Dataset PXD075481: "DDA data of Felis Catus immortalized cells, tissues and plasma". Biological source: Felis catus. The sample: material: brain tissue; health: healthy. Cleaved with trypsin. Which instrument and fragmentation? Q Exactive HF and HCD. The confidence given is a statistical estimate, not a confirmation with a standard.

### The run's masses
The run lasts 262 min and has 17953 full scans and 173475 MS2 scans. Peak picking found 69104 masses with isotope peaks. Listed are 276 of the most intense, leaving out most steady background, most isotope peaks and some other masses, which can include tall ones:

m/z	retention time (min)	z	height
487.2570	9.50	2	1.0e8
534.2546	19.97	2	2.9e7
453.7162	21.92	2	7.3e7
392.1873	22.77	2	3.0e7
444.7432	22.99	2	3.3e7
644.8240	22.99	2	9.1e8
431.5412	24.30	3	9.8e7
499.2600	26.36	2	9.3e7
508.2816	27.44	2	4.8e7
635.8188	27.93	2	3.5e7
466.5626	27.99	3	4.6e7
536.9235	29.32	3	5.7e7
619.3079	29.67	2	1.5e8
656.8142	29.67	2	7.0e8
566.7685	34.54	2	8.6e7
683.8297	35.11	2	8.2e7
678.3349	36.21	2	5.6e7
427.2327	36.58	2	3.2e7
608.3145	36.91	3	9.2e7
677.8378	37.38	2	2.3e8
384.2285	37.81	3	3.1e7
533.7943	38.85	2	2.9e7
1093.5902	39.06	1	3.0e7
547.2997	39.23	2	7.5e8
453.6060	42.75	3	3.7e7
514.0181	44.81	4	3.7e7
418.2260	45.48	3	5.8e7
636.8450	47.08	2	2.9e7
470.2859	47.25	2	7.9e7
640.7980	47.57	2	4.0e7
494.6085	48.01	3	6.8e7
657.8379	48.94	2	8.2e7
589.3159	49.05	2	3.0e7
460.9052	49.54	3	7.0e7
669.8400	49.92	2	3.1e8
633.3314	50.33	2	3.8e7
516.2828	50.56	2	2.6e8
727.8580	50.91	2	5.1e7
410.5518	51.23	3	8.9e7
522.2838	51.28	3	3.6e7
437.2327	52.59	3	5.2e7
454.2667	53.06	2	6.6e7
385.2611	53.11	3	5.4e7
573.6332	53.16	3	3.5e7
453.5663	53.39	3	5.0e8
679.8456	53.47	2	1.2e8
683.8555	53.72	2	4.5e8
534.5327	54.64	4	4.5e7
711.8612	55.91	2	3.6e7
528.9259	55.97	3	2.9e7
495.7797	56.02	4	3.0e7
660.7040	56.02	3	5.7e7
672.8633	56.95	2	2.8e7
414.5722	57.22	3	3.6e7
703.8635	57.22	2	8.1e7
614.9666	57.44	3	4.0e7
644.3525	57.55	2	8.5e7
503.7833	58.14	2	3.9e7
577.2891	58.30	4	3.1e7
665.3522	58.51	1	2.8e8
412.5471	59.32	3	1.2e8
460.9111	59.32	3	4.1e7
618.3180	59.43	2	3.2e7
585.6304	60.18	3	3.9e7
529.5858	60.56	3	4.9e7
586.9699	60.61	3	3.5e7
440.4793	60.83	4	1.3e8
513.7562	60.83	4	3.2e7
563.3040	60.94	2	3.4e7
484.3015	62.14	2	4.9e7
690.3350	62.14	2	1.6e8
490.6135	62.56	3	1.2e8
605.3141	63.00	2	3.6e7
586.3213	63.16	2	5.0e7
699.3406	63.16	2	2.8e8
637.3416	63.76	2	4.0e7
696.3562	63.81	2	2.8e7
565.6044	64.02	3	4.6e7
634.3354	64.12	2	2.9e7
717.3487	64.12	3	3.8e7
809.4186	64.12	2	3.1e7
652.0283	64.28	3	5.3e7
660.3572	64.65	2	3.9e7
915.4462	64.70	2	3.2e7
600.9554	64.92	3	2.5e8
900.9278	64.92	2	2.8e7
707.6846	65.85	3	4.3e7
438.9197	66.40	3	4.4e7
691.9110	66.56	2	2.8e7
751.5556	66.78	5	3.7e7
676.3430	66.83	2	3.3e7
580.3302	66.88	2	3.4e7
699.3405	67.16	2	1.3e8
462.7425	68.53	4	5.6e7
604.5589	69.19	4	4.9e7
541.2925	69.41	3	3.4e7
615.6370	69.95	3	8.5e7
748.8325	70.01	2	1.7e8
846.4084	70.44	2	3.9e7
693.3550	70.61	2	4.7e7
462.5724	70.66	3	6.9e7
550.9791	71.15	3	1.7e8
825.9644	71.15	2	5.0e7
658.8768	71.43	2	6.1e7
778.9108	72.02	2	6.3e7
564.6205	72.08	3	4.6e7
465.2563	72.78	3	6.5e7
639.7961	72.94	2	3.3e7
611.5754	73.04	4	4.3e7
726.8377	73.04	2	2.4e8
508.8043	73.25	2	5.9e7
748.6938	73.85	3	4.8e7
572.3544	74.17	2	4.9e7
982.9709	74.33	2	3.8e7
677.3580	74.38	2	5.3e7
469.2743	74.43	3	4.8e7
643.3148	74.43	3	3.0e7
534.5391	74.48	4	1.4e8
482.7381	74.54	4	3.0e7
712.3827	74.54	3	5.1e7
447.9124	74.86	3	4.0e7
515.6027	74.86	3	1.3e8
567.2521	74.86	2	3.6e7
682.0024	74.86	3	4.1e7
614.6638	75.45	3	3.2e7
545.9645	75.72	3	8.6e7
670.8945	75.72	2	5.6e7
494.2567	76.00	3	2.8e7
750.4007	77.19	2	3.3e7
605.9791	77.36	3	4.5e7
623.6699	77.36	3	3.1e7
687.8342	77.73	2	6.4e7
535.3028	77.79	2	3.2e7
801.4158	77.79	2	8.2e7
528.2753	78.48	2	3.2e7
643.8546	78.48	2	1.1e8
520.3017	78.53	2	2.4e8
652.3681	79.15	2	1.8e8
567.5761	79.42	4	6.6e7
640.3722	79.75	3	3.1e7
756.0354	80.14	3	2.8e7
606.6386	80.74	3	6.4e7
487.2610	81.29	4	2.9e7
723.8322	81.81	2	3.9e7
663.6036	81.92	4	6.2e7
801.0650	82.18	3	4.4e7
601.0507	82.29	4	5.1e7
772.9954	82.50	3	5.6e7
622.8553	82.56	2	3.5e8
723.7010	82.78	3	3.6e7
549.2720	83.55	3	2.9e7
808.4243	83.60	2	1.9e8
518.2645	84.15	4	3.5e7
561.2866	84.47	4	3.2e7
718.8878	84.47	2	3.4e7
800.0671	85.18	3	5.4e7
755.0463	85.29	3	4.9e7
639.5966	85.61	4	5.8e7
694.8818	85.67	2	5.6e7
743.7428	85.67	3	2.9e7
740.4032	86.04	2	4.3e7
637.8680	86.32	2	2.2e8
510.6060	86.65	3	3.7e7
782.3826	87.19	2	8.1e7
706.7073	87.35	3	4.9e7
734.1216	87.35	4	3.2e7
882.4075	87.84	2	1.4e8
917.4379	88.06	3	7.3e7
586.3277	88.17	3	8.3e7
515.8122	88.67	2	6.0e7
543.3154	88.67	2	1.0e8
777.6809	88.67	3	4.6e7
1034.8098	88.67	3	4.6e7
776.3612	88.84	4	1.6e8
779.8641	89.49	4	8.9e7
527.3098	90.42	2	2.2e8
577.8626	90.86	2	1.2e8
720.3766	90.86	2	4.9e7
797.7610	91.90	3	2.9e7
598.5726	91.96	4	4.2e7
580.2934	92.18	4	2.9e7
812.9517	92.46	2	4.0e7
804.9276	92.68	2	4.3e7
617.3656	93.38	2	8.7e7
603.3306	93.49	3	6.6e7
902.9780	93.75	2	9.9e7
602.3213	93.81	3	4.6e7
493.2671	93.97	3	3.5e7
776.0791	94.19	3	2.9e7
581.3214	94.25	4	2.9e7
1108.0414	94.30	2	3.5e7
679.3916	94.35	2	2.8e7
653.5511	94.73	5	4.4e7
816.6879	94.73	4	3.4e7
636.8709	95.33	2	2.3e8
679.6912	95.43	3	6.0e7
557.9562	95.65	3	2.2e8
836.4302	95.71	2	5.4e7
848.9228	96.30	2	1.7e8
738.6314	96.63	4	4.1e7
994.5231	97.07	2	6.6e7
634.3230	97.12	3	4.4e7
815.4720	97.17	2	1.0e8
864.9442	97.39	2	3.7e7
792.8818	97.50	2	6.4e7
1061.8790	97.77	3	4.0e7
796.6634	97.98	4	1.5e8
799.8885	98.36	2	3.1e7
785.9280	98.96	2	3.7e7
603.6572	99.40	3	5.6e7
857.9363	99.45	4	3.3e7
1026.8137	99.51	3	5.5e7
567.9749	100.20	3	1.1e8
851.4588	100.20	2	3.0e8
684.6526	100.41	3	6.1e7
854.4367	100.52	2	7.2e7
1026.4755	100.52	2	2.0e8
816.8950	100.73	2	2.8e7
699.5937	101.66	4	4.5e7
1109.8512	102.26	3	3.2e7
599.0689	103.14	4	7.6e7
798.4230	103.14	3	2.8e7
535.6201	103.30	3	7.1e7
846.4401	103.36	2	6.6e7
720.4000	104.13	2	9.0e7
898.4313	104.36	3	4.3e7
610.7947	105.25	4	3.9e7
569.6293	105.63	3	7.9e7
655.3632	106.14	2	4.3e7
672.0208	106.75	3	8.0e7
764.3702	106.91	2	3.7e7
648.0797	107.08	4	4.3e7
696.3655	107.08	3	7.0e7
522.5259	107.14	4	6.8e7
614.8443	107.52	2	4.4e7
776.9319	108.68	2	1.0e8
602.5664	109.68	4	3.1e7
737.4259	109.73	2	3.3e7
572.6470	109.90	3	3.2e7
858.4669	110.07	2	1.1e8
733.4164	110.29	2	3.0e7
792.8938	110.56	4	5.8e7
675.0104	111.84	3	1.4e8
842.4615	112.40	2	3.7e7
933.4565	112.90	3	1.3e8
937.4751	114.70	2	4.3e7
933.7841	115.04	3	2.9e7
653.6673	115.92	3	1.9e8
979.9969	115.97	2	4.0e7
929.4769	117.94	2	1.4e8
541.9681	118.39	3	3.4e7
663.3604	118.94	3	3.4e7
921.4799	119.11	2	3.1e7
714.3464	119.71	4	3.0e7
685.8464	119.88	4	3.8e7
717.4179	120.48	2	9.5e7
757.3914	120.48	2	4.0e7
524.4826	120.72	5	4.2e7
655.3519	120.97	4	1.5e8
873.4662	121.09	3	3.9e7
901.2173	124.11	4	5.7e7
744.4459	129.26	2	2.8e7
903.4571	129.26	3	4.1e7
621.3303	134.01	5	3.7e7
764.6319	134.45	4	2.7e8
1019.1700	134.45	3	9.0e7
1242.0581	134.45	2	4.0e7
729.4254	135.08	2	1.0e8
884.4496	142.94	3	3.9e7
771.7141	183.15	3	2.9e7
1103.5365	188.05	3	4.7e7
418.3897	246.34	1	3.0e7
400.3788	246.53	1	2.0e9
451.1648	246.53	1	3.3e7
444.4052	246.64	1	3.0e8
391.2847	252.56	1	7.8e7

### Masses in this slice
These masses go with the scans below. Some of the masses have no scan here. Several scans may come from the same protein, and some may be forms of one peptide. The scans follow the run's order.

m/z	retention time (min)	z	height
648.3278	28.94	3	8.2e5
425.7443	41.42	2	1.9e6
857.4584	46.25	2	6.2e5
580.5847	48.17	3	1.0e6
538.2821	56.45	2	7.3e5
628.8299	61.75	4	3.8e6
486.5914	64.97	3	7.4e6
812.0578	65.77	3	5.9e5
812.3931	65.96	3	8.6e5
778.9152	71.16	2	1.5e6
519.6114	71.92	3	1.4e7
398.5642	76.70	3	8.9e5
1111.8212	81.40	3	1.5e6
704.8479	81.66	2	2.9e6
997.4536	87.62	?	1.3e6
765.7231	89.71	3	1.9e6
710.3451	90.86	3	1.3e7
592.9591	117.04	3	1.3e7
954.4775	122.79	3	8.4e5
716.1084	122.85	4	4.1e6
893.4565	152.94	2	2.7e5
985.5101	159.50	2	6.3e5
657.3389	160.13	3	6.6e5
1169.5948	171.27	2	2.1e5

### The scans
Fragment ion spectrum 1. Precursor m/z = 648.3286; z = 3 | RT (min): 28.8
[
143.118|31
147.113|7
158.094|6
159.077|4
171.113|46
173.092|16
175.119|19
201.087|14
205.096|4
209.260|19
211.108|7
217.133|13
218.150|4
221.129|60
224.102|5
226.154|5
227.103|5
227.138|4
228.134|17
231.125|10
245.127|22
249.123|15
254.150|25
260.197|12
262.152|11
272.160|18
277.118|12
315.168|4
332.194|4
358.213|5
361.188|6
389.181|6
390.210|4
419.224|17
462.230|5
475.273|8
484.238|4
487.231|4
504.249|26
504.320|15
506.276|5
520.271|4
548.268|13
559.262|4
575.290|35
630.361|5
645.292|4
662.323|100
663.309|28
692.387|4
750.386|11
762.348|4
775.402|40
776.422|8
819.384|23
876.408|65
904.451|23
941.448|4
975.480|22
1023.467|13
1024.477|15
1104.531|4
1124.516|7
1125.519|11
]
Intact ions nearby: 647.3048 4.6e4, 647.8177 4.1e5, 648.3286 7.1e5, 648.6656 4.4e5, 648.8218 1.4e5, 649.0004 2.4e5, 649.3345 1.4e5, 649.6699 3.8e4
Top candidate: VQKHQAFEAELSANQSR, 99%
From: Spectrin alpha, non-erythrocytic 1 (SPTAN1, A0ABI8AFI9)
Labelled peaks:
662.323 y6
775.402 y7
575.290 y5
504.249 y4
254.150 internal-LSA-H2O
904.451 y8
975.480 y9
245.127 y2-NH3
175.119 y1
272.160 internal-LSA
228.134 b2
173.092 internal-EA-CO
249.123 internal-FE-CO
201.087 internal-EA
277.118 internal-FE
262.152 y2
475.273 b4-H2O
211.108 b2-NH3
158.094 y1-NH3
645.292 y6-NH3
1104.531 y10
487.231 y4-NH3
390.210 y3
520.271 b9++
159.077 internal-SA
692.387 b6

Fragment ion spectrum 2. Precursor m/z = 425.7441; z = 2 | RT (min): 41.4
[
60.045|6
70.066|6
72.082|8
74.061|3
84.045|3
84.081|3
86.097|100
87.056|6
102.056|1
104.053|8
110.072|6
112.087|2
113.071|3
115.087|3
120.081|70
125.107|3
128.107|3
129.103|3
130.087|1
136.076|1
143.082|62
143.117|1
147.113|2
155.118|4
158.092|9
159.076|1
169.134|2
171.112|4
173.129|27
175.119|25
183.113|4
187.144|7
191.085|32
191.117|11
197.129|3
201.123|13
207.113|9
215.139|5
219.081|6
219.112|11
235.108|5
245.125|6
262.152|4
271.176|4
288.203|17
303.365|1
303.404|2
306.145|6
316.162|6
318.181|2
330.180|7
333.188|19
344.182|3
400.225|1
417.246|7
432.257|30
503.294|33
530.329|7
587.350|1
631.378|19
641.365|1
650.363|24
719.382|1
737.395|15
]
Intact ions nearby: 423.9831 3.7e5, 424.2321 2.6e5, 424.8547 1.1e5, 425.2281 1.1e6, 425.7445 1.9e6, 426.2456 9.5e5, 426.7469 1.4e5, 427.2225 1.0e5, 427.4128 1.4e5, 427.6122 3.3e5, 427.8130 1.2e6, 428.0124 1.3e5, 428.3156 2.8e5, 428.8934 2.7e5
Top candidate: LSFAVASR, 99%
From: Protein disulfide-isomerase (PDIA3, A0ABI8ACP4)
Labelled peaks:
86.097 imm. L/I
120.081 imm. F
503.294 y5
432.257 y4
173.129 a2
175.119 y1
650.363 y6
333.188 y3
737.395 y7
201.123 b2
219.112 internal-FA
191.117 internal-FA-CO
207.113 internal-SF-CO
158.092 y1-NH3
72.082 imm. V
330.180 b3-H2O
60.045 imm. S
306.145 internal-SFA
316.162 y3-NH3
245.125 y2-NH3
235.108 internal-SF
171.112 internal-AV
262.152 y2
183.113 b2-H2O
112.087 imm. R-NH3
318.181 internal-FAV
719.382 y7-H2O
159.076 internal-AS
143.117 internal-AV-CO

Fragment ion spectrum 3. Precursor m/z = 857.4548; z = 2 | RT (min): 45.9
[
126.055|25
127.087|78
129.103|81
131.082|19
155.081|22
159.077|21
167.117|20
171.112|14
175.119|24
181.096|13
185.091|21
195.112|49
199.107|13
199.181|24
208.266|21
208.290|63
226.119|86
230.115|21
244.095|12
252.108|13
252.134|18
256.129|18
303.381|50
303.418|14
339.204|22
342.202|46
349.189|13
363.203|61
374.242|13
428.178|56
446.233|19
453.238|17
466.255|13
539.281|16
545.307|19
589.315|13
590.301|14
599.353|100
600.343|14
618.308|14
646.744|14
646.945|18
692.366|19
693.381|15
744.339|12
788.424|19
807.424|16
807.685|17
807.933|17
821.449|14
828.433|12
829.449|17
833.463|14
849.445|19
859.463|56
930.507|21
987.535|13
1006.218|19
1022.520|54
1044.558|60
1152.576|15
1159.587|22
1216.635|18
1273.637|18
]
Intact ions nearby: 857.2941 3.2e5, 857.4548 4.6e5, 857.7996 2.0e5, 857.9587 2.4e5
Top candidate: LIDVNHYAKDEVAAR, 99%
From: Spectrin alpha, non-erythrocytic 1 (SPTAN1, A0ABI8AFI9)
Labelled peaks:
859.463 y8
1022.520 y9
342.202 b3
199.181 a2
175.119 y1
1159.587 y10
692.366 b6
788.424 y7
545.307 y5
1273.637 y11
1152.576 b10-NH3

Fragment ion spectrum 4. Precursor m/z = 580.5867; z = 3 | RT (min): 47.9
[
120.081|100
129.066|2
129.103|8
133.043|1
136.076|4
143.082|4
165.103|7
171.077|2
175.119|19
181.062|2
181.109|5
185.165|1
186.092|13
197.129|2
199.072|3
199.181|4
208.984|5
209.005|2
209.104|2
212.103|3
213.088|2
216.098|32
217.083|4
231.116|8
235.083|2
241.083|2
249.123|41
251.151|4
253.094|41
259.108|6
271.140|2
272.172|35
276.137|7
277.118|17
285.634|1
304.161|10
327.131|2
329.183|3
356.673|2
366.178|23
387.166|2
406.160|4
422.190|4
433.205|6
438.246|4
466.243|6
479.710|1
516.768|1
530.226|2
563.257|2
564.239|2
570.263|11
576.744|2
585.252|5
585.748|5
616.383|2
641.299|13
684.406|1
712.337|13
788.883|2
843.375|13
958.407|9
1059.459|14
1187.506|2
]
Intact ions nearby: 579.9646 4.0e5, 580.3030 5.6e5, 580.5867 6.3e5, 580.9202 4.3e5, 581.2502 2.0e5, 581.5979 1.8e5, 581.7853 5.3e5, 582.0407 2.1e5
Top candidate: FEEFQTDMAAHEER, 99%
From: Spectrin alpha, non-erythrocytic 1 (SPTAN1, A0ABI8AFI9)
Labelled peaks:
120.081 imm. F
249.123 a2
175.119 y1
277.118 b2
1059.459 y9
641.299 y5
843.375 y7
712.337 y6
570.263 y4
304.161 y2
958.407 y8
276.137 internal-FQ
259.108 b2-H2O
433.205 y3
585.748 y10-NH3++
585.252 y10-H2O++
181.109 internal-AH-CO
406.160 b3
217.083 internal-TD
422.190 y7++
143.082 internal-AA
199.072 internal-TD-H2O
356.673 y6++
1187.506 y10
530.226 y9++
209.104 internal-AH
285.634 y4++
479.710 y8++

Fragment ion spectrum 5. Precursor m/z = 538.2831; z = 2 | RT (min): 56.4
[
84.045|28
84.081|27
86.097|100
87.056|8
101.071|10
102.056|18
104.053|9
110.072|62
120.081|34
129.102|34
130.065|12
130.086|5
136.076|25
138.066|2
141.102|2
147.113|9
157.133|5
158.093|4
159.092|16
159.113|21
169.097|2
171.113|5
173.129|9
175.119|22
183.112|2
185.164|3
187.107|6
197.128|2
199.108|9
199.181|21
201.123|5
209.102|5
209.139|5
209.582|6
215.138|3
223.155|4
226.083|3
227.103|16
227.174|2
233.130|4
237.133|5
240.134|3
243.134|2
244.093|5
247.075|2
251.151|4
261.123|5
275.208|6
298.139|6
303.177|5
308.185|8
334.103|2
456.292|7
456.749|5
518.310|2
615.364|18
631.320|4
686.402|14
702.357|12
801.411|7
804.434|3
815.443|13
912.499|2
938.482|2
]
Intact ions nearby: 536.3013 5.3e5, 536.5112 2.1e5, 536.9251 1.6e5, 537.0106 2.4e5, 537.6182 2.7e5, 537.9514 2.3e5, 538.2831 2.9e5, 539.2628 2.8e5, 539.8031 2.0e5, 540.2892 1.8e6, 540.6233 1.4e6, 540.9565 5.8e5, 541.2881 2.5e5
Top candidate: YPEAPPFVR, 99%
From: UBC core domain-containing protein (LOC123385946, A0ABI7Y074)
Labelled peaks:
120.081 imm. F
84.045 imm. E-H2O
136.076 imm. Y
175.119 y1
615.364 y5
102.056 imm. E
686.402 y6
815.443 y7
308.185 y5++
298.139 internal-PEA
261.123 b2
456.749 y8++
158.093 y1-NH3
233.130 a2
518.310 y4
912.499 y8

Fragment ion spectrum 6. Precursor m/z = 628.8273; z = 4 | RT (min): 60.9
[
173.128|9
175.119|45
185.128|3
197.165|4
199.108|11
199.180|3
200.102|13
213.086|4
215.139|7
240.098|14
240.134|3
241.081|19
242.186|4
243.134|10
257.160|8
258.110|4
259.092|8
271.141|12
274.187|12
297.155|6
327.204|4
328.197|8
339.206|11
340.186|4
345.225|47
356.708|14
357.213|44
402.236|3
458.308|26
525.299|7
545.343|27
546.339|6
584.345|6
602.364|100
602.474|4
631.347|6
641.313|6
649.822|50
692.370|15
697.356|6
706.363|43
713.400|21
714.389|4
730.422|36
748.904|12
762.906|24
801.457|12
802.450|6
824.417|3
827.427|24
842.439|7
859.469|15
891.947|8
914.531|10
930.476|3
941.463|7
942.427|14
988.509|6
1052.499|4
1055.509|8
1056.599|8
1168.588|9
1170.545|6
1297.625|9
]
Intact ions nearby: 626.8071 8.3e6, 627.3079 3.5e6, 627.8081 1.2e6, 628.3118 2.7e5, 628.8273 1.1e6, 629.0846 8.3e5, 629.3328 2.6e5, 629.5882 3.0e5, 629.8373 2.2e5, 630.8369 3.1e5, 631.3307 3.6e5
Top candidate: KLDPAQSASREN(deam)LLEEQGSIAVR, 85%; KLDPAQ(deam)SASRENLLEEQGSIAVR, 5%
The site of the modification is ambiguous.
From: Spectrin alpha, non-erythrocytic 1 (SPTAN1, A0ABI8AFI9)
Labelled peaks (first sequence):
602.364 y6
649.822 b12++
345.225 y3
175.119 y1
357.213 b3
706.363 b13++
730.422 y7
545.343 y5
458.308 y4
827.427 b15++
762.906 b14++
713.400 y7-NH3
241.081 internal-EE-H2O
859.469 y8
240.098 internal-EQ-H2O
356.708 y7-H2O++
200.102 internal-AQ
274.187 y2
339.206 b3-H2O
243.134 internal-LE
328.197 y3-NH3
259.092 internal-EE
257.160 y2-NH3
891.947 b16++
215.139 internal-LE-CO
525.299 b5
842.439 y8-NH3
641.313 b12-NH3++
697.356 b13-H2O++
988.509 y9
297.155 internal-PAQ
242.186 b2
213.086 internal-DP
340.186 b3-NH3
258.110 internal-EQ
930.476 y17++
185.128 internal-IA

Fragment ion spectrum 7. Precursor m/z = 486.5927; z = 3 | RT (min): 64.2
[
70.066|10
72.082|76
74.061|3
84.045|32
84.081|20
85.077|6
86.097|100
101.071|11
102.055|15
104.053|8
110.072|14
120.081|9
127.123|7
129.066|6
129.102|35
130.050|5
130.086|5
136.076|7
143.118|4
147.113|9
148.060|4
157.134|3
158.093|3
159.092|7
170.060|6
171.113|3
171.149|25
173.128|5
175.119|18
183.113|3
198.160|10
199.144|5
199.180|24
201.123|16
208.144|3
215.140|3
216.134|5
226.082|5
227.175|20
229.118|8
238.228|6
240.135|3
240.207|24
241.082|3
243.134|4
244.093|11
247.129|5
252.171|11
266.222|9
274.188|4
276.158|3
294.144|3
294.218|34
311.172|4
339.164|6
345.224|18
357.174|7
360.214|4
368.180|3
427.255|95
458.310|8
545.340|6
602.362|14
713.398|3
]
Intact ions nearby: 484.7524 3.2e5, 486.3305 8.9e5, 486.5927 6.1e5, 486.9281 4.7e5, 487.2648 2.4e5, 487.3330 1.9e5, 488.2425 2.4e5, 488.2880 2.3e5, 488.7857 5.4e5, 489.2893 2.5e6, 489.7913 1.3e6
Relative to scan 6, this peptide measures about 1054.52 Da lighter. The peaks in common include that scan's y1, y2, y3, y4, y5 and y6.
Top candidate: ENLLEEQGSIAVR, 99%
From: Spectrin alpha, non-erythrocytic 1 (SPTAN1, A0ABI8AFI9)
Labelled peaks:
86.097 imm. L/I
72.082 imm. V
84.045 imm. E-H2O
175.119 y1
345.224 y3
102.055 a1
602.362 y6
101.071 imm. Q
244.093 b2
458.310 y4
357.174 b3
545.340 y5
339.164 b3-H2O
226.082 b2-H2O
274.188 y2
713.398 y7-NH3
158.093 y1-NH3

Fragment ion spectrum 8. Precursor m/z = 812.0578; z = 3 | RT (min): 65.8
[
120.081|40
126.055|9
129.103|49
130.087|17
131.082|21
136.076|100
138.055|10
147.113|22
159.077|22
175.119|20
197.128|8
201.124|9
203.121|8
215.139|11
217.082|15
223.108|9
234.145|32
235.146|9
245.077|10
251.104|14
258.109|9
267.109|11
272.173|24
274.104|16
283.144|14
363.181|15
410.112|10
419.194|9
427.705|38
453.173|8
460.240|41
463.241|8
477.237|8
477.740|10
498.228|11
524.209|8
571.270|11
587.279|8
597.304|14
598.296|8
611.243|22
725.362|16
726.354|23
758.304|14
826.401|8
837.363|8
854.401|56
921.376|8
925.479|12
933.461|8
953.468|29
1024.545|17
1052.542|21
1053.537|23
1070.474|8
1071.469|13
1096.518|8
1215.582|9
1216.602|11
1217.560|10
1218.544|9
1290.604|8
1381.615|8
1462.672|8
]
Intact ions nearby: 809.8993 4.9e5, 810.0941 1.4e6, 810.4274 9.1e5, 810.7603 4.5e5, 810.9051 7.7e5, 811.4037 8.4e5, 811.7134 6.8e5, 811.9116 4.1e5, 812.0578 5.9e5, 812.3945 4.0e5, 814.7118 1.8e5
Top candidate: SADESGQALLTAGHYASDEVREK, 90%
From: Spectrin alpha, non-erythrocytic 1 (SPTAN1, A0ABI8AFI9)
Labelled peaks:
136.076 imm. Y
129.103 y1-H2O
147.113 y1
159.077 b2
131.082 a2
130.087 y1-NH3
274.104 b3
1071.469 b21-NH3++
1215.582 y10-H2O
933.461 y8
1462.672 y13
1290.604 y11
1096.518 y9

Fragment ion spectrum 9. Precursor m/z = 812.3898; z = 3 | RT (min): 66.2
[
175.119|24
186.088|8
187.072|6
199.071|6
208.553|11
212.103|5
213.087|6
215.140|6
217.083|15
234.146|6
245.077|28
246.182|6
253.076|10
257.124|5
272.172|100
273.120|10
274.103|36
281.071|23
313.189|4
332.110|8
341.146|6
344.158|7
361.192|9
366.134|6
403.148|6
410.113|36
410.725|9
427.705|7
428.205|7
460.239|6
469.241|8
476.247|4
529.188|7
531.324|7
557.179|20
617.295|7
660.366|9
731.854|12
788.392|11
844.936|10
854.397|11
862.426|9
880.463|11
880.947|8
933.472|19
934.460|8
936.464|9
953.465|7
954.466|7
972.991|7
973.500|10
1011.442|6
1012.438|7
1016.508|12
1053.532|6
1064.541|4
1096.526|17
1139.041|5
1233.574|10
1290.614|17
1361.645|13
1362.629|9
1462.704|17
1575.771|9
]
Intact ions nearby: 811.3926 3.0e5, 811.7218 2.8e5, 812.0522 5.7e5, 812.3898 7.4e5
Top candidate: SADESGQALLTAGHYASDEVREK via the M+1 peak, 90%
From: Spectrin alpha, non-erythrocytic 1 (SPTAN1, A0ABI8AFI9)
Labelled peaks:
274.103 b3
933.472 y8
1462.704 y13
1096.526 y9
1290.614 y11
1361.645 y12
731.854 y13++
1016.508 y19++
788.392 y14++
880.463 y16++
973.500 y18++ 13C
1233.574 y10
844.936 y15++
273.120 internal-SGQ
1575.771 y14
660.366 y5
862.426 y7
332.110 internal-DES
617.295 y10++
531.324 y4
954.466 b10-H2O
344.158 internal-SGQA
972.991 y18++
529.188 b6-H2O
403.148 b4
257.124 internal-GQA
313.189 internal-QAL

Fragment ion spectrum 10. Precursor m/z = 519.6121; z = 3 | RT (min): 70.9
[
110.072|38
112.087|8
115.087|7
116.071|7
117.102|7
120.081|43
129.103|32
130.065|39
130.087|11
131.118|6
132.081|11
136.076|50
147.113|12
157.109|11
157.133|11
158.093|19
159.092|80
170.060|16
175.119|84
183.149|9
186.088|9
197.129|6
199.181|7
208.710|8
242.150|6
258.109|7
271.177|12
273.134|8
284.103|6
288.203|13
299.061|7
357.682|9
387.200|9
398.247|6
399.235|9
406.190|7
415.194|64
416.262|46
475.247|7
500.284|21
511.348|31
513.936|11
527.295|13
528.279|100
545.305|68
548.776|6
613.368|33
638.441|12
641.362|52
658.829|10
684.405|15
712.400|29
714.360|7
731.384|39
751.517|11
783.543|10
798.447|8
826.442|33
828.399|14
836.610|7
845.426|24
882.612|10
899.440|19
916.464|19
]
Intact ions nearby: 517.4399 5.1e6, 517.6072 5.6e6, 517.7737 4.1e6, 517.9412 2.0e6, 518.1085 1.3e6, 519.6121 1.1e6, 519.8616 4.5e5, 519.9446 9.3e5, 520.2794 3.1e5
Top candidate: REELIANWEQIR, 99%
From: Spectrin alpha, non-erythrocytic 1 (SPTAN1, A0ABI8AFI9)
Labelled peaks:
528.279 b4
175.119 y1
159.092 imm. W
545.305 y4
415.194 b3
641.362 b5
416.262 y3
731.384 y5
826.442 b7
613.368 a5
712.400 b6
845.426 y6
500.284 a4
899.440 y7-NH3
158.093 y1-NH3
916.464 y7
684.405 a6
828.399 y6-NH3
288.203 y2
527.295 y4-H2O
271.177 y2-NH3
157.109 y1-H2O
513.936 precursor-NH3+++
387.200 a3
399.235 y3-NH3
186.088 internal-AN
357.682 y5-NH3++
112.087 imm. R-NH3
798.447 a7
714.360 y5-NH3
258.109 internal-EQ
242.150 internal-QI

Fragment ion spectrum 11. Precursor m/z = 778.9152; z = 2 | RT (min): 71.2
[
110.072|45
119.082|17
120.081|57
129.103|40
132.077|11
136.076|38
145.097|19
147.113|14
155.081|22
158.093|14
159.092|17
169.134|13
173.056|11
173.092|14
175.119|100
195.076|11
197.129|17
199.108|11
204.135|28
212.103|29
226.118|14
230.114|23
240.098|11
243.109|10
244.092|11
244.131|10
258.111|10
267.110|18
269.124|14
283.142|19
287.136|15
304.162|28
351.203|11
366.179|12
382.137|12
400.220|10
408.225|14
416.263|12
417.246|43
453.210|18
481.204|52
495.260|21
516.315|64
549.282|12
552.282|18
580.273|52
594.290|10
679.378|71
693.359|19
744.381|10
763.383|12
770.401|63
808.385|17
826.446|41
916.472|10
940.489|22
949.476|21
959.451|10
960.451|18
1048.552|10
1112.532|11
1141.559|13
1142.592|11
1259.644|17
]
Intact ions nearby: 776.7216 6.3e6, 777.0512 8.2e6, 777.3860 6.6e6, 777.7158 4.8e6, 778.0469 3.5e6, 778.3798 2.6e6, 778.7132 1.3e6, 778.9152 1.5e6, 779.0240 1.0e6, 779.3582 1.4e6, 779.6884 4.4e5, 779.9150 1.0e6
Top candidate: VPTPNVSVVDLTC(cam)R, 80%
From: Glyceraldehyde-3-phosphate dehydrogenase (GAPDH, Q9N2D5), if the peptide is right
Labelled peaks:
175.119 y1
770.401 precursor-NH3++
949.476 y8
197.129 b2
1259.644 y11
158.093 y1-NH3
169.134 a2
549.282 y4
763.383 y6
1048.552 y9
Looks chimeric with: VDEHVIDQGDDGDNFYVIER, charge 3, m/z 779.02; its peaks: y2 304.162, y3 417.246, b4 481.204, y4 516.315, b5 580.273, y5 679.378, b6 693.359, b7 808.385, y6 826.446, y7 940.489, y9 1112.532

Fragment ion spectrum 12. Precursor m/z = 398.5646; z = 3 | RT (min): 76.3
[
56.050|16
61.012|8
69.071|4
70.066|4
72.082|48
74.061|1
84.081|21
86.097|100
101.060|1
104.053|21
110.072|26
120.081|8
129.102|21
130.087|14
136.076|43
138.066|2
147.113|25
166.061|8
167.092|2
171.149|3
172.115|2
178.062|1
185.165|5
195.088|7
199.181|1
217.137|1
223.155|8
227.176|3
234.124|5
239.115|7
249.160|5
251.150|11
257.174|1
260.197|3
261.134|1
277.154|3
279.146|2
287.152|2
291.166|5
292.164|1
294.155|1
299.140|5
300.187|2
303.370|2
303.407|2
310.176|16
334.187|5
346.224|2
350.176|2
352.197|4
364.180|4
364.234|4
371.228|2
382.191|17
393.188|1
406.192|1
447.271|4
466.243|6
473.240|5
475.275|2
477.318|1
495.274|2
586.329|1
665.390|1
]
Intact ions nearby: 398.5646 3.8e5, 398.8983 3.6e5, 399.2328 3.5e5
Top candidate: MIHILLYYK, 99%
From: Proteasome 26S subunit, non-ATPase 10 (PSMD10, A0ABI7XHB5)
Labelled peaks:
86.097 imm. L/I
136.076 imm. Y
110.072 imm. H
147.113 y1
84.081 imm. K-NH3
129.102 y1-H2O
104.053 imm. M
382.191 b3
310.176 y2
130.087 y1-NH3
251.150 internal-IH
223.155 internal-IH-CO
473.240 y3
249.160 internal-LY-CO
364.234 internal-IHI
364.180 b3-H2O
277.154 internal-LY
227.176 internal-IL
495.274 b4
475.275 y7++
217.137 a2
74.061 y1++
292.164 y2-H2O
586.329 y4
199.181 internal-IL-CO
477.318 internal-IHIL

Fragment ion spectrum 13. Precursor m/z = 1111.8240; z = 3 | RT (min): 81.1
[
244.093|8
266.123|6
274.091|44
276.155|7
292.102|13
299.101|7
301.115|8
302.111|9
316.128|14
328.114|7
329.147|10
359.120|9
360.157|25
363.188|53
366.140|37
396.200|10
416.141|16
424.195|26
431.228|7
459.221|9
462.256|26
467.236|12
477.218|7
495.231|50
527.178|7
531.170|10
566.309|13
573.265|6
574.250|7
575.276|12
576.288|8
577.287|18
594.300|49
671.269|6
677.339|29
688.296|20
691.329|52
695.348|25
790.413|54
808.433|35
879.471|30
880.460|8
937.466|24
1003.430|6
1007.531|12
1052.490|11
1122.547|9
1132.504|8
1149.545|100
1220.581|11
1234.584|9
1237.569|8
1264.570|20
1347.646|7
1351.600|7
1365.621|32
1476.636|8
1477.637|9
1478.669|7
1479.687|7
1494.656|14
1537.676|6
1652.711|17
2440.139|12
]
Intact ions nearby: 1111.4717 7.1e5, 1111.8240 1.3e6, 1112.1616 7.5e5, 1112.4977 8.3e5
Top candidate: ASAGHAVTIAQDDGGADDWETDPDFVNDVSEK via the M+1 peak, 99%
From: SH3 domain-containing protein (CTTN, A0ABI8AHT1)
Labelled peaks:
1149.545 y10
790.413 b9-H2O
363.188 y3
691.329 y6
495.231 b6
594.300 b7
808.433 b9
1365.621 y12
879.471 b10
677.339 b8-H2O
424.195 b5
462.256 y4
695.348 b8
360.157 internal-PDF
937.466 y8
688.296 internal-PDFVND
1264.570 y11
577.287 y5
1652.711 b18
416.141 internal-QDDG
1494.656 y13
316.128 internal-WE
566.309 a7
467.236 a6
575.276 y10++
1007.531 b11
1052.490 y9
329.147 internal-VND
396.200 a5
1122.547 b12
459.221 internal-PDFV
302.111 internal-DW
1477.637 y13-NH3
359.120 internal-QDD
244.093 internal-QD
301.115 internal-DGGA
1132.504 y10-NH3
1476.636 y13-H2O
576.288 b7-H2O
1237.569 b13
477.218 b6-H2O
328.114 internal-DPD
276.155 y2
431.228 b10-H2O++
573.265 internal-PDFVN
266.123 internal-AGH
1537.676 b17

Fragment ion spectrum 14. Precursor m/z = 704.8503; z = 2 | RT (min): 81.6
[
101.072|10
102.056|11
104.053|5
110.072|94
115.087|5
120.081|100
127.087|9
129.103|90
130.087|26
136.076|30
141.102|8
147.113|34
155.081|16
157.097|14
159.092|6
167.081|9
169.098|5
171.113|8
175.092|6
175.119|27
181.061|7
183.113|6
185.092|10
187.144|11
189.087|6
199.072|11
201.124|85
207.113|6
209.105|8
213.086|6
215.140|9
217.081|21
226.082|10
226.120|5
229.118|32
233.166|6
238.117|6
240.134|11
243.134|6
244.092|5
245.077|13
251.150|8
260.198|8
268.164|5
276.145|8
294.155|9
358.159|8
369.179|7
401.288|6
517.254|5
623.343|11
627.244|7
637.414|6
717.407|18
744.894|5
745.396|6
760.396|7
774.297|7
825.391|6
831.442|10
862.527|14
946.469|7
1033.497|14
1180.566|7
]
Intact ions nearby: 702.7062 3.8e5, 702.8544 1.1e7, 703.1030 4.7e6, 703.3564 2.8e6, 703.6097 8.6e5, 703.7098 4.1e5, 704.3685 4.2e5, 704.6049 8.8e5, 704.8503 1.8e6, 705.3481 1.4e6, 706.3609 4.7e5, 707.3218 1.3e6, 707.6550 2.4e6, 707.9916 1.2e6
Top candidate: DLFSDAHSEFLK, 99%
From: Protein disulfide-isomerase (PDIA3, A0ABI8ACP4)
Labelled peaks:
120.081 imm. F
110.072 imm. H
129.103 y1-H2O
201.124 a2
147.113 y1
229.118 b2
130.087 y1-NH3
217.081 internal-SE
1033.497 y9
623.343 y5
102.056 imm. E
199.072 internal-SE-H2O
831.442 y7
260.198 y2
209.105 internal-AH
946.469 y8
760.396 y6
1180.566 y10
189.087 internal-SE-CO
517.254 y9++

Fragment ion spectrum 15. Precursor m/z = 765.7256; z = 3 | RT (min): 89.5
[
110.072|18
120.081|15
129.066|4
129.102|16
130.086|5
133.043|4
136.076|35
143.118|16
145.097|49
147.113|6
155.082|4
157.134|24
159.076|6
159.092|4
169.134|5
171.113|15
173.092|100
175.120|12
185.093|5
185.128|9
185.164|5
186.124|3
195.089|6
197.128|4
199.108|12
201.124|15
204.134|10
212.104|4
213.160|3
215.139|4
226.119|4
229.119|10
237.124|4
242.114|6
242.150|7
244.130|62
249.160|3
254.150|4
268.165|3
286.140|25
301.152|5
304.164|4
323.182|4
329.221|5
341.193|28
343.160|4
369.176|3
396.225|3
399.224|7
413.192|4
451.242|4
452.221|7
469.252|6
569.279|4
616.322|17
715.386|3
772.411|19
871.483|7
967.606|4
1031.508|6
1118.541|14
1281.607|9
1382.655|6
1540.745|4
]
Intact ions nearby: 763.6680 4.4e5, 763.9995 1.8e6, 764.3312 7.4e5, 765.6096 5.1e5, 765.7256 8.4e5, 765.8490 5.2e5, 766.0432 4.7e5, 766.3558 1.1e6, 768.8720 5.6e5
Top candidate: TAAIGIDLGTTYSC(cam)VGVFQHGK, 99%
From: Heat shock protein family A (Hsp70) member 1B (LOC105260573, A0ABI7Y0D6)
Labelled peaks:
173.092 b2
244.130 b3
145.097 a2
136.076 imm. Y
341.193 y3
286.140 internal-GID
157.134 internal-AI-CO
772.411 y7
110.072 imm. H
616.322 y5
143.118 internal-IG-CO
129.102 y1-H2O
120.081 imm. F
171.113 internal-IG
201.124 internal-ID-CO
1118.541 y10
204.134 y2
229.119 internal-ID
1281.607 y11
185.128 internal-AI
242.150 internal-AIG
871.483 y8
399.224 internal-IGID
147.113 y1
195.089 internal-HG
469.252 y4
1382.655 y12
1031.508 y9
159.076 internal-GT
130.086 y1-NH3
413.192 internal-FQH
133.043 imm. C(cam)
155.082 b2-H2O
451.242 y4-H2O
323.182 y3-H2O
304.164 internal-GVF
226.119 b3-H2O
186.124 y2-H2O
715.386 y6
396.225 b5-H2O

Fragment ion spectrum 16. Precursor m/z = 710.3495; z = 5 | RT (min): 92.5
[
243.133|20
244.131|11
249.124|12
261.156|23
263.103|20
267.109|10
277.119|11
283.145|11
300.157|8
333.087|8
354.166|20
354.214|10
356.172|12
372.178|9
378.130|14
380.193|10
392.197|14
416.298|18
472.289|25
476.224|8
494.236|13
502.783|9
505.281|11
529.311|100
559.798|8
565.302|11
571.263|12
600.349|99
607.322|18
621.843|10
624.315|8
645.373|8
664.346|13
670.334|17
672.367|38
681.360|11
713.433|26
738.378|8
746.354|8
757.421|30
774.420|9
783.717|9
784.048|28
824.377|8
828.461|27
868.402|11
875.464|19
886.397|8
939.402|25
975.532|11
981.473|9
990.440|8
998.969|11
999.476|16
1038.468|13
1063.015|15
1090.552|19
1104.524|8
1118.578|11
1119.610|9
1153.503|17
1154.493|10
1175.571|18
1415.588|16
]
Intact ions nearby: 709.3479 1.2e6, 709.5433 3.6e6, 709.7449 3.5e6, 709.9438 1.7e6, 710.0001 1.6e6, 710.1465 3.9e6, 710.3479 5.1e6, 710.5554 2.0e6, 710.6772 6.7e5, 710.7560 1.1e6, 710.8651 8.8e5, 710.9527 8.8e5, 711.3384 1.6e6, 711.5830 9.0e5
Top candidate: FAHTNVESLVNKYDDN(deam)GEGITLFRPSHLMNK, 85%
From: Protein disulfide-isomerase (PDIA3, A0ABI8ACP4)
Labelled peaks:
672.367 y11++
757.421 y13++
261.156 y2
670.334 b6
392.197 y3
571.263 b5
356.172 b3
565.302 y9++
505.281 y4
868.402 b8-H2O
244.131 y2-NH3
621.843 y10++
981.473 b9-H2O
1104.524 y19++
300.157 internal-EGI

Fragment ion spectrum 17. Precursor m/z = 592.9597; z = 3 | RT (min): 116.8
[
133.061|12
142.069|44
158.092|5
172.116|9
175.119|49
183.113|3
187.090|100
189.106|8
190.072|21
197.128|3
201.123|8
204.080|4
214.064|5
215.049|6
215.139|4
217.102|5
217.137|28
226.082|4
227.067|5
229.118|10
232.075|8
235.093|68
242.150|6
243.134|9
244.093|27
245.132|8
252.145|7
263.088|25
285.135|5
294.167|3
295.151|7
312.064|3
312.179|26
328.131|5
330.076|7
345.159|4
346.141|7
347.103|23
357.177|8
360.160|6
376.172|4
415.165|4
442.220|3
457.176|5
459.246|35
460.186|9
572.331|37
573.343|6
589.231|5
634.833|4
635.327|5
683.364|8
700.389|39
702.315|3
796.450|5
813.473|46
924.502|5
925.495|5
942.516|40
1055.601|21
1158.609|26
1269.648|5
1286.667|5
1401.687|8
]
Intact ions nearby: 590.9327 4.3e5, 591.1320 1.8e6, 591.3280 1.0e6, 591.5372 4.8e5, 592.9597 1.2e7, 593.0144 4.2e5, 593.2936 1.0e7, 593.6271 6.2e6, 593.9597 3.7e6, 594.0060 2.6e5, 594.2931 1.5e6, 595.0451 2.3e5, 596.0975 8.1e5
Top candidate: MMLDQCLELQLFHR, 99%
From: Spectrin alpha, non-erythrocytic 1 (SPTAN1, A0ABI8AFI9)
Labelled peaks:
235.093 a2
175.119 y1
813.473 y6
942.516 y7
700.389 y5
572.331 y4
459.246 y3
217.137 internal-ML-CO
244.093 internal-DQ
312.179 y2
1158.609 y9
263.088 b2
347.103 internal-DQC
1055.601 y8
229.118 internal-LD
460.186 internal-LDQC
243.134 internal-LE
232.075 internal-QC
683.364 y5-NH3
189.106 internal-CL-CO
201.123 internal-LD-CO
1401.687 y11
357.177 internal-LDQ
245.132 internal-ML
295.151 y2-NH3
346.141 internal-CLE
242.150 internal-LQ
360.160 internal-MLD
925.495 y7-NH3
328.131 internal-CLE-H2O
924.502 y7-H2O
217.102 internal-CL
1269.648 y10-NH3
635.327 y10-NH3++
1286.667 y10
796.450 y6-NH3
285.135 internal-FH
158.092 y1-NH3
634.833 y10-H2O++
204.080 internal-QC-CO
345.159 internal-QCL
215.139 internal-LE-CO
376.172 b3
442.220 y3-NH3
294.167 y2-H2O

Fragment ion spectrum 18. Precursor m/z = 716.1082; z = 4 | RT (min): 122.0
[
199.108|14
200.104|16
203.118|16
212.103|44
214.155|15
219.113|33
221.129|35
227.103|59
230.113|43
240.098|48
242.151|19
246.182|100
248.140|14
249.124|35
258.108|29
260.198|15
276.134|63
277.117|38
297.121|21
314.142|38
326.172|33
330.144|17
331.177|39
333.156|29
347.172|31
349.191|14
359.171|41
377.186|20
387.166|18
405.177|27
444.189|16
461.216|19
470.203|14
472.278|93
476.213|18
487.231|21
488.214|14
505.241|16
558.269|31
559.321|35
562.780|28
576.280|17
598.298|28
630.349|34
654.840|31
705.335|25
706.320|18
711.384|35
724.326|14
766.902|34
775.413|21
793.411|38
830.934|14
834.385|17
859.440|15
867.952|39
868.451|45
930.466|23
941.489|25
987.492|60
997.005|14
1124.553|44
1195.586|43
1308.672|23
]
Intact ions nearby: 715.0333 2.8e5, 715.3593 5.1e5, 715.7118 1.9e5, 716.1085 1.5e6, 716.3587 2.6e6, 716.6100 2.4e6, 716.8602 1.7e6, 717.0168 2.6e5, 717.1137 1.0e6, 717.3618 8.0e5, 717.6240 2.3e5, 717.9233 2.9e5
Top candidate: AGTFQAFEQFGQQLLAHGHYASPEVK, 99%
From: Spectrin alpha, non-erythrocytic 1 (SPTAN1, A0ABI8AFI9)
Labelled peaks:
246.182 y2
472.278 y4
276.134 internal-FQ
987.492 y9
227.103 internal-PE
240.098 internal-EQ-H2O
868.451 y16++ 13C
1124.553 y10
212.103 b3-H2O
230.113 b3
1195.586 y11
359.171 b4-H2O
867.952 y16++
277.117 internal-FE
793.411 y7
249.124 internal-TF
711.384 y13++
221.129 internal-TF-CO
630.349 y6
766.902 y14-NH3++
219.113 internal-AF
326.172 internal-PEV
558.269 b6-H2O
347.172 internal-FQA
654.840 y12++
258.108 internal-EQ
333.156 internal-QFG
562.780 y10++
598.298 y11++
405.177 internal-FEQ
941.489 y17++
705.335 b7-H2O
930.466 y8
1308.672 y12
487.231 b5-H2O
775.413 y14++
377.186 b4
242.151 internal-QL
461.216 internal-QFGQ
476.213 internal-QAFE
706.320 b7-NH3
387.166 internal-FEQ-H2O
834.385 b8-H2O
576.280 b6
505.241 b5
200.104 internal-QA
214.155 internal-QL-CO
859.440 y16-NH3++
830.934 y15-NH3++
488.214 b5-NH3
248.140 internal-FQ-CO
997.005 y18-NH3++
199.108 internal-PE-CO
349.191 a4

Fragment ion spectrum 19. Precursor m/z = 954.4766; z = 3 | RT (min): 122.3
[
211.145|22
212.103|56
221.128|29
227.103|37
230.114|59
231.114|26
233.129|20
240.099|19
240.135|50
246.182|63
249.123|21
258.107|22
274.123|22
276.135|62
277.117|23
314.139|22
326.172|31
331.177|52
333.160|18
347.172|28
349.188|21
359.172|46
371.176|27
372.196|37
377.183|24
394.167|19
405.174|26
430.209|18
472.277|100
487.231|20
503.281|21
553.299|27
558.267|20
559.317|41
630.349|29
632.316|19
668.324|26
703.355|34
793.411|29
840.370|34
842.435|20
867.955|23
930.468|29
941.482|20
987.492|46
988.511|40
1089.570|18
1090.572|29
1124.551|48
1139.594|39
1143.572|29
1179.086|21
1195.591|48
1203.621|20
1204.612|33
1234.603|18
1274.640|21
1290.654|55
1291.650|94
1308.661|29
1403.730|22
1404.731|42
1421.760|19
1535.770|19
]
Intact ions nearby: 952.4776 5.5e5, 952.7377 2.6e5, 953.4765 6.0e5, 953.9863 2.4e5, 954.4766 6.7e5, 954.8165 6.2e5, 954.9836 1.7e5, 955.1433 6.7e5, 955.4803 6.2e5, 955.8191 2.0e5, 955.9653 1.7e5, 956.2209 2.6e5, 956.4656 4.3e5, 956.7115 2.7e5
Same neutral mass as scan 18, in a different charge state and at about the same time. Shared peaks include that scan's y7, y8, y9, y10, y11, y12, y16++ and y17++.
Top candidate: AGTFQAFEQFGQQLLAHGHYASPEVK, 99%
From: Spectrin alpha, non-erythrocytic 1 (SPTAN1, A0ABI8AFI9)
Labelled peaks:
472.277 y4
1291.650 y12-NH3
246.182 y2
276.135 internal-FQ
230.114 b3
212.103 b3-H2O
1290.654 y12-H2O
1124.551 y10
1195.591 y11
359.172 b4-H2O
987.492 y9
1404.731 y13-NH3
559.317 y5
227.103 internal-PE
326.172 internal-PEV
930.468 y8
793.411 y7
630.349 y6
1308.661 y12
1143.572 y20++
221.128 internal-TF-CO
347.172 internal-FQA
231.114 internal-TF-H2O
377.183 b4
277.117 internal-FE
867.955 y16++
1403.730 y13-H2O
258.107 internal-EQ
1179.086 y21++
249.123 internal-TF
349.188 a4
558.267 b6-H2O
941.482 y17++
487.231 b5-H2O
240.099 internal-EQ-H2O
1421.760 y13
1234.603 y22-NH3++

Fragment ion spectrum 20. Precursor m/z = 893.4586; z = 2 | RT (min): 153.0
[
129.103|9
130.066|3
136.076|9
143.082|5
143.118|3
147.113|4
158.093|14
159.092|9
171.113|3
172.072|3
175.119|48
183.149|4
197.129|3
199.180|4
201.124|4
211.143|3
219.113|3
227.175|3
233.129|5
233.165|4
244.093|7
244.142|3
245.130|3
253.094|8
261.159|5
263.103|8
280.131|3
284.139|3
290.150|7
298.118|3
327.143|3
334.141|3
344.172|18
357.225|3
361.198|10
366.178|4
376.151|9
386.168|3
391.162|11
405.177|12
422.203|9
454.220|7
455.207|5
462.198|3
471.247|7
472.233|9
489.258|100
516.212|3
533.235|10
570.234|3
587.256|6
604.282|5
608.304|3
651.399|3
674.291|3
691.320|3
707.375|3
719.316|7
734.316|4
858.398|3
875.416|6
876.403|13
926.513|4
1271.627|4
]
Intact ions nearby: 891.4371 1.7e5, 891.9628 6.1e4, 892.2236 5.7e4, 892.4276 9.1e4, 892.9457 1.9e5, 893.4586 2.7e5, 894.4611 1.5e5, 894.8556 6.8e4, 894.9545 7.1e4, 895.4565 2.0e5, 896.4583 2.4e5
Top candidate: not identified

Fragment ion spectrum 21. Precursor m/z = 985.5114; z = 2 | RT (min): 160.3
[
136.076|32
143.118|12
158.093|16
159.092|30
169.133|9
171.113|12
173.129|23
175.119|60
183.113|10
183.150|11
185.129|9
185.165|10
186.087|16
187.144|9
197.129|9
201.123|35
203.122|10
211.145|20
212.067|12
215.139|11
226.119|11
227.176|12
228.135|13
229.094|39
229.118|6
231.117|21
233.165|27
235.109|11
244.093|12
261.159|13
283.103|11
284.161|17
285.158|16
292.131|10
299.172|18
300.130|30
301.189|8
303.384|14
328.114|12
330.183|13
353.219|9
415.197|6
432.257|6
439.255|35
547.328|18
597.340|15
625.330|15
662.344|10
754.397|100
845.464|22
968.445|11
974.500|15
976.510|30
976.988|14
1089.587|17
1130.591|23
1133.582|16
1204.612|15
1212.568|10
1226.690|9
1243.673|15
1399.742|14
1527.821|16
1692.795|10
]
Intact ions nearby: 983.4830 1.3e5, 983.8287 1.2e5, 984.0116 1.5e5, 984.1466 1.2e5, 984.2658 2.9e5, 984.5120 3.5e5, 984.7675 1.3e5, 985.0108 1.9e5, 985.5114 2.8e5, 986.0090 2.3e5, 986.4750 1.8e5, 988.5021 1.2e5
Top candidate: FLSDFRDLMSWINGIR, 99%
From: Spectrin alpha, non-erythrocytic 1 (SPTAN1, A0ABI8AFI9)
Labelled peaks:
754.397 y12++
175.119 y1
159.092 imm. W
976.510 y8
233.165 a2
845.464 y7
1089.587 y9
285.158 internal-ING
158.093 y1-NH3
1204.612 y10
976.988 precursor-NH3++
261.159 b2
330.183 b3-H2O
1212.568 b10

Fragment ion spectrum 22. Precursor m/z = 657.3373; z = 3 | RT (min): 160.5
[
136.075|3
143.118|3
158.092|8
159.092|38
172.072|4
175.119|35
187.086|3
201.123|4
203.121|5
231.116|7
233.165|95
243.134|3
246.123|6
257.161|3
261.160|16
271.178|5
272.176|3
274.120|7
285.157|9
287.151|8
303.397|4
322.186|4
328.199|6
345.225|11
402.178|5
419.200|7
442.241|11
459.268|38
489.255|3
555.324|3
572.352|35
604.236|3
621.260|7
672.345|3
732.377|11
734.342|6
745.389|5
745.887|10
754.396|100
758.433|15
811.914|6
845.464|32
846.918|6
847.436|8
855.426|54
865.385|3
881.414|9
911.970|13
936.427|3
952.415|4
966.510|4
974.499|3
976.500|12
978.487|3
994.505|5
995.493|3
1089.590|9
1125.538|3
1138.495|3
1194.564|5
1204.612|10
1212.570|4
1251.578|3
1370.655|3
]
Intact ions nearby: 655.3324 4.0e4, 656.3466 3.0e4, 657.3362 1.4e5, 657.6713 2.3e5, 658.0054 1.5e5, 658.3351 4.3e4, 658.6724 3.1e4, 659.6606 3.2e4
The same neutral mass as scan 21, in a different charge state and at about the same time. The peaks in common include that scan's b2, b10, y1, y7, y8, y9, y10 and y12++.
Top candidate: FLSDFRDLMSWINGIR, 99%
From: Spectrin alpha, non-erythrocytic 1 (SPTAN1, A0ABI8AFI9)
Labelled peaks:
754.396 y12++
233.165 a2
855.426 y14++
459.268 y4
159.092 imm. W
175.119 y1
572.352 y5
845.464 y7
261.160 b2
758.433 y6
911.970 y15++
976.500 y8
442.241 y4-NH3
345.225 y3
745.887 y12-NH3++
1204.612 y10
1089.590 y9
881.414 b7
285.157 internal-ING
158.092 y1-NH3
274.120 internal-SW
246.123 internal-SW-CO
846.918 y14-NH3++
328.199 y3-NH3
811.914 y13++
994.505 b8
1194.564 b10-H2O
271.178 y2-NH3
745.389 y12-H2O++
1212.570 b10
172.072 internal-NG
966.510 a8
201.123 internal-LS
1125.538 b9
555.324 y5-NH3
672.345 y11-NH3++

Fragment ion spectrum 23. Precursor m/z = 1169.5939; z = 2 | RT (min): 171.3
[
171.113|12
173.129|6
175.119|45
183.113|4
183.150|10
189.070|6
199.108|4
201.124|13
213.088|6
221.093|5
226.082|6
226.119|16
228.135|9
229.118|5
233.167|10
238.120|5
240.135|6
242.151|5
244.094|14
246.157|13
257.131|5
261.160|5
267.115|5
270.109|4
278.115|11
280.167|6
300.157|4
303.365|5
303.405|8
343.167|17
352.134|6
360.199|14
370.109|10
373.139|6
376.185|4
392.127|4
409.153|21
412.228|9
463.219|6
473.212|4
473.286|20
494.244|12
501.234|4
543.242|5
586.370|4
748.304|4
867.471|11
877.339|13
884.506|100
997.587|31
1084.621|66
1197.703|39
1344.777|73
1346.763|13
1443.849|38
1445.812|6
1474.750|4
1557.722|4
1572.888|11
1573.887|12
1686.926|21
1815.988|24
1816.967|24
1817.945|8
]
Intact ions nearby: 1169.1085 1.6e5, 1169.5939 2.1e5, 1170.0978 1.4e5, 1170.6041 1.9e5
Top candidate: unassigned

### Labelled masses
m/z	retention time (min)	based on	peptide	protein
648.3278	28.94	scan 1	VQKHQAFEAELSANQSR	SPTAN1
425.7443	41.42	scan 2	LSFAVASR	PDIA3
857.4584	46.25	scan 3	LIDVNHYAKDEVAAR	SPTAN1
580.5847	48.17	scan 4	FEEFQTDMAAHEER	SPTAN1
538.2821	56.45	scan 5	YPEAPPFVR	UBC core domain-containing protein (A0ABI7Y074)
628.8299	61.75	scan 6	KLDPAQSASREN(deam)LLEEQGSIAVR (site uncertain)	SPTAN1
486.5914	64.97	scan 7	ENLLEEQGSIAVR	SPTAN1
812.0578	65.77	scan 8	SADESGQALLTAGHYASDEVREK	SPTAN1
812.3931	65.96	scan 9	SADESGQALLTAGHYASDEVREK via the M+1 peak	SPTAN1
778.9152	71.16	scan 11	VPTPNVSVVDLTC(cam)R (uncertain)	GAPDH, if the peptide is right
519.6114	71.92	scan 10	REELIANWEQIR	SPTAN1
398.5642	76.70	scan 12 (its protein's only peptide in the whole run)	MIHILLYYK	PSMD10 (rests on one peptide)
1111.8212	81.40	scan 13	ASAGHAVTIAQDDGGADDWETDPDFVNDVSEK via the M+1 peak	CTTN
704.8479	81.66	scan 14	DLFSDAHSEFLK	PDIA3
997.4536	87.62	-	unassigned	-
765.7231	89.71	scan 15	TAAIGIDLGTTYSC(cam)VGVFQHGK	Heat shock protein family A (Hsp70) member 1B (A0ABI7Y0D6)
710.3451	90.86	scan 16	FAHTNVESLVNKYDDN(deam)GEGITLFRPSHLMNK	PDIA3
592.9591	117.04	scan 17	MMLDQCLELQLFHR	SPTAN1
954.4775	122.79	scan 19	AGTFQAFEQFGQQLLAHGHYASPEVK	SPTAN1
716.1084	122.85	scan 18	AGTFQAFEQFGQQLLAHGHYASPEVK	SPTAN1
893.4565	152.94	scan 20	unassigned	-
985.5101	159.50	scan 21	FLSDFRDLMSWINGIR	SPTAN1
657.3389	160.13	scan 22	FLSDFRDLMSWINGIR	SPTAN1
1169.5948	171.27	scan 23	unassigned	-

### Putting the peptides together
- Scans 1, 3, 4, 6, 7, 8, 9, 10, 17, 18, 19, 21 and 22: 10 peptides of Spectrin alpha, non-erythrocytic 1 (SPTAN1, A0ABI8AFI9). These scans cover residues 191-204, 336-347, 419-441, 611-627, 638-652, 1023-1045, 1344-1359, 1392-1417 and 1439-1452 of its 2498 residues.
- Scans 2, 14 and 16: 3 peptides of Protein disulfide-isomerase (PDIA3, A0ABI8ACP4). These scans cover residues 162-173, 184-214 and 297-304 of its 505 residues.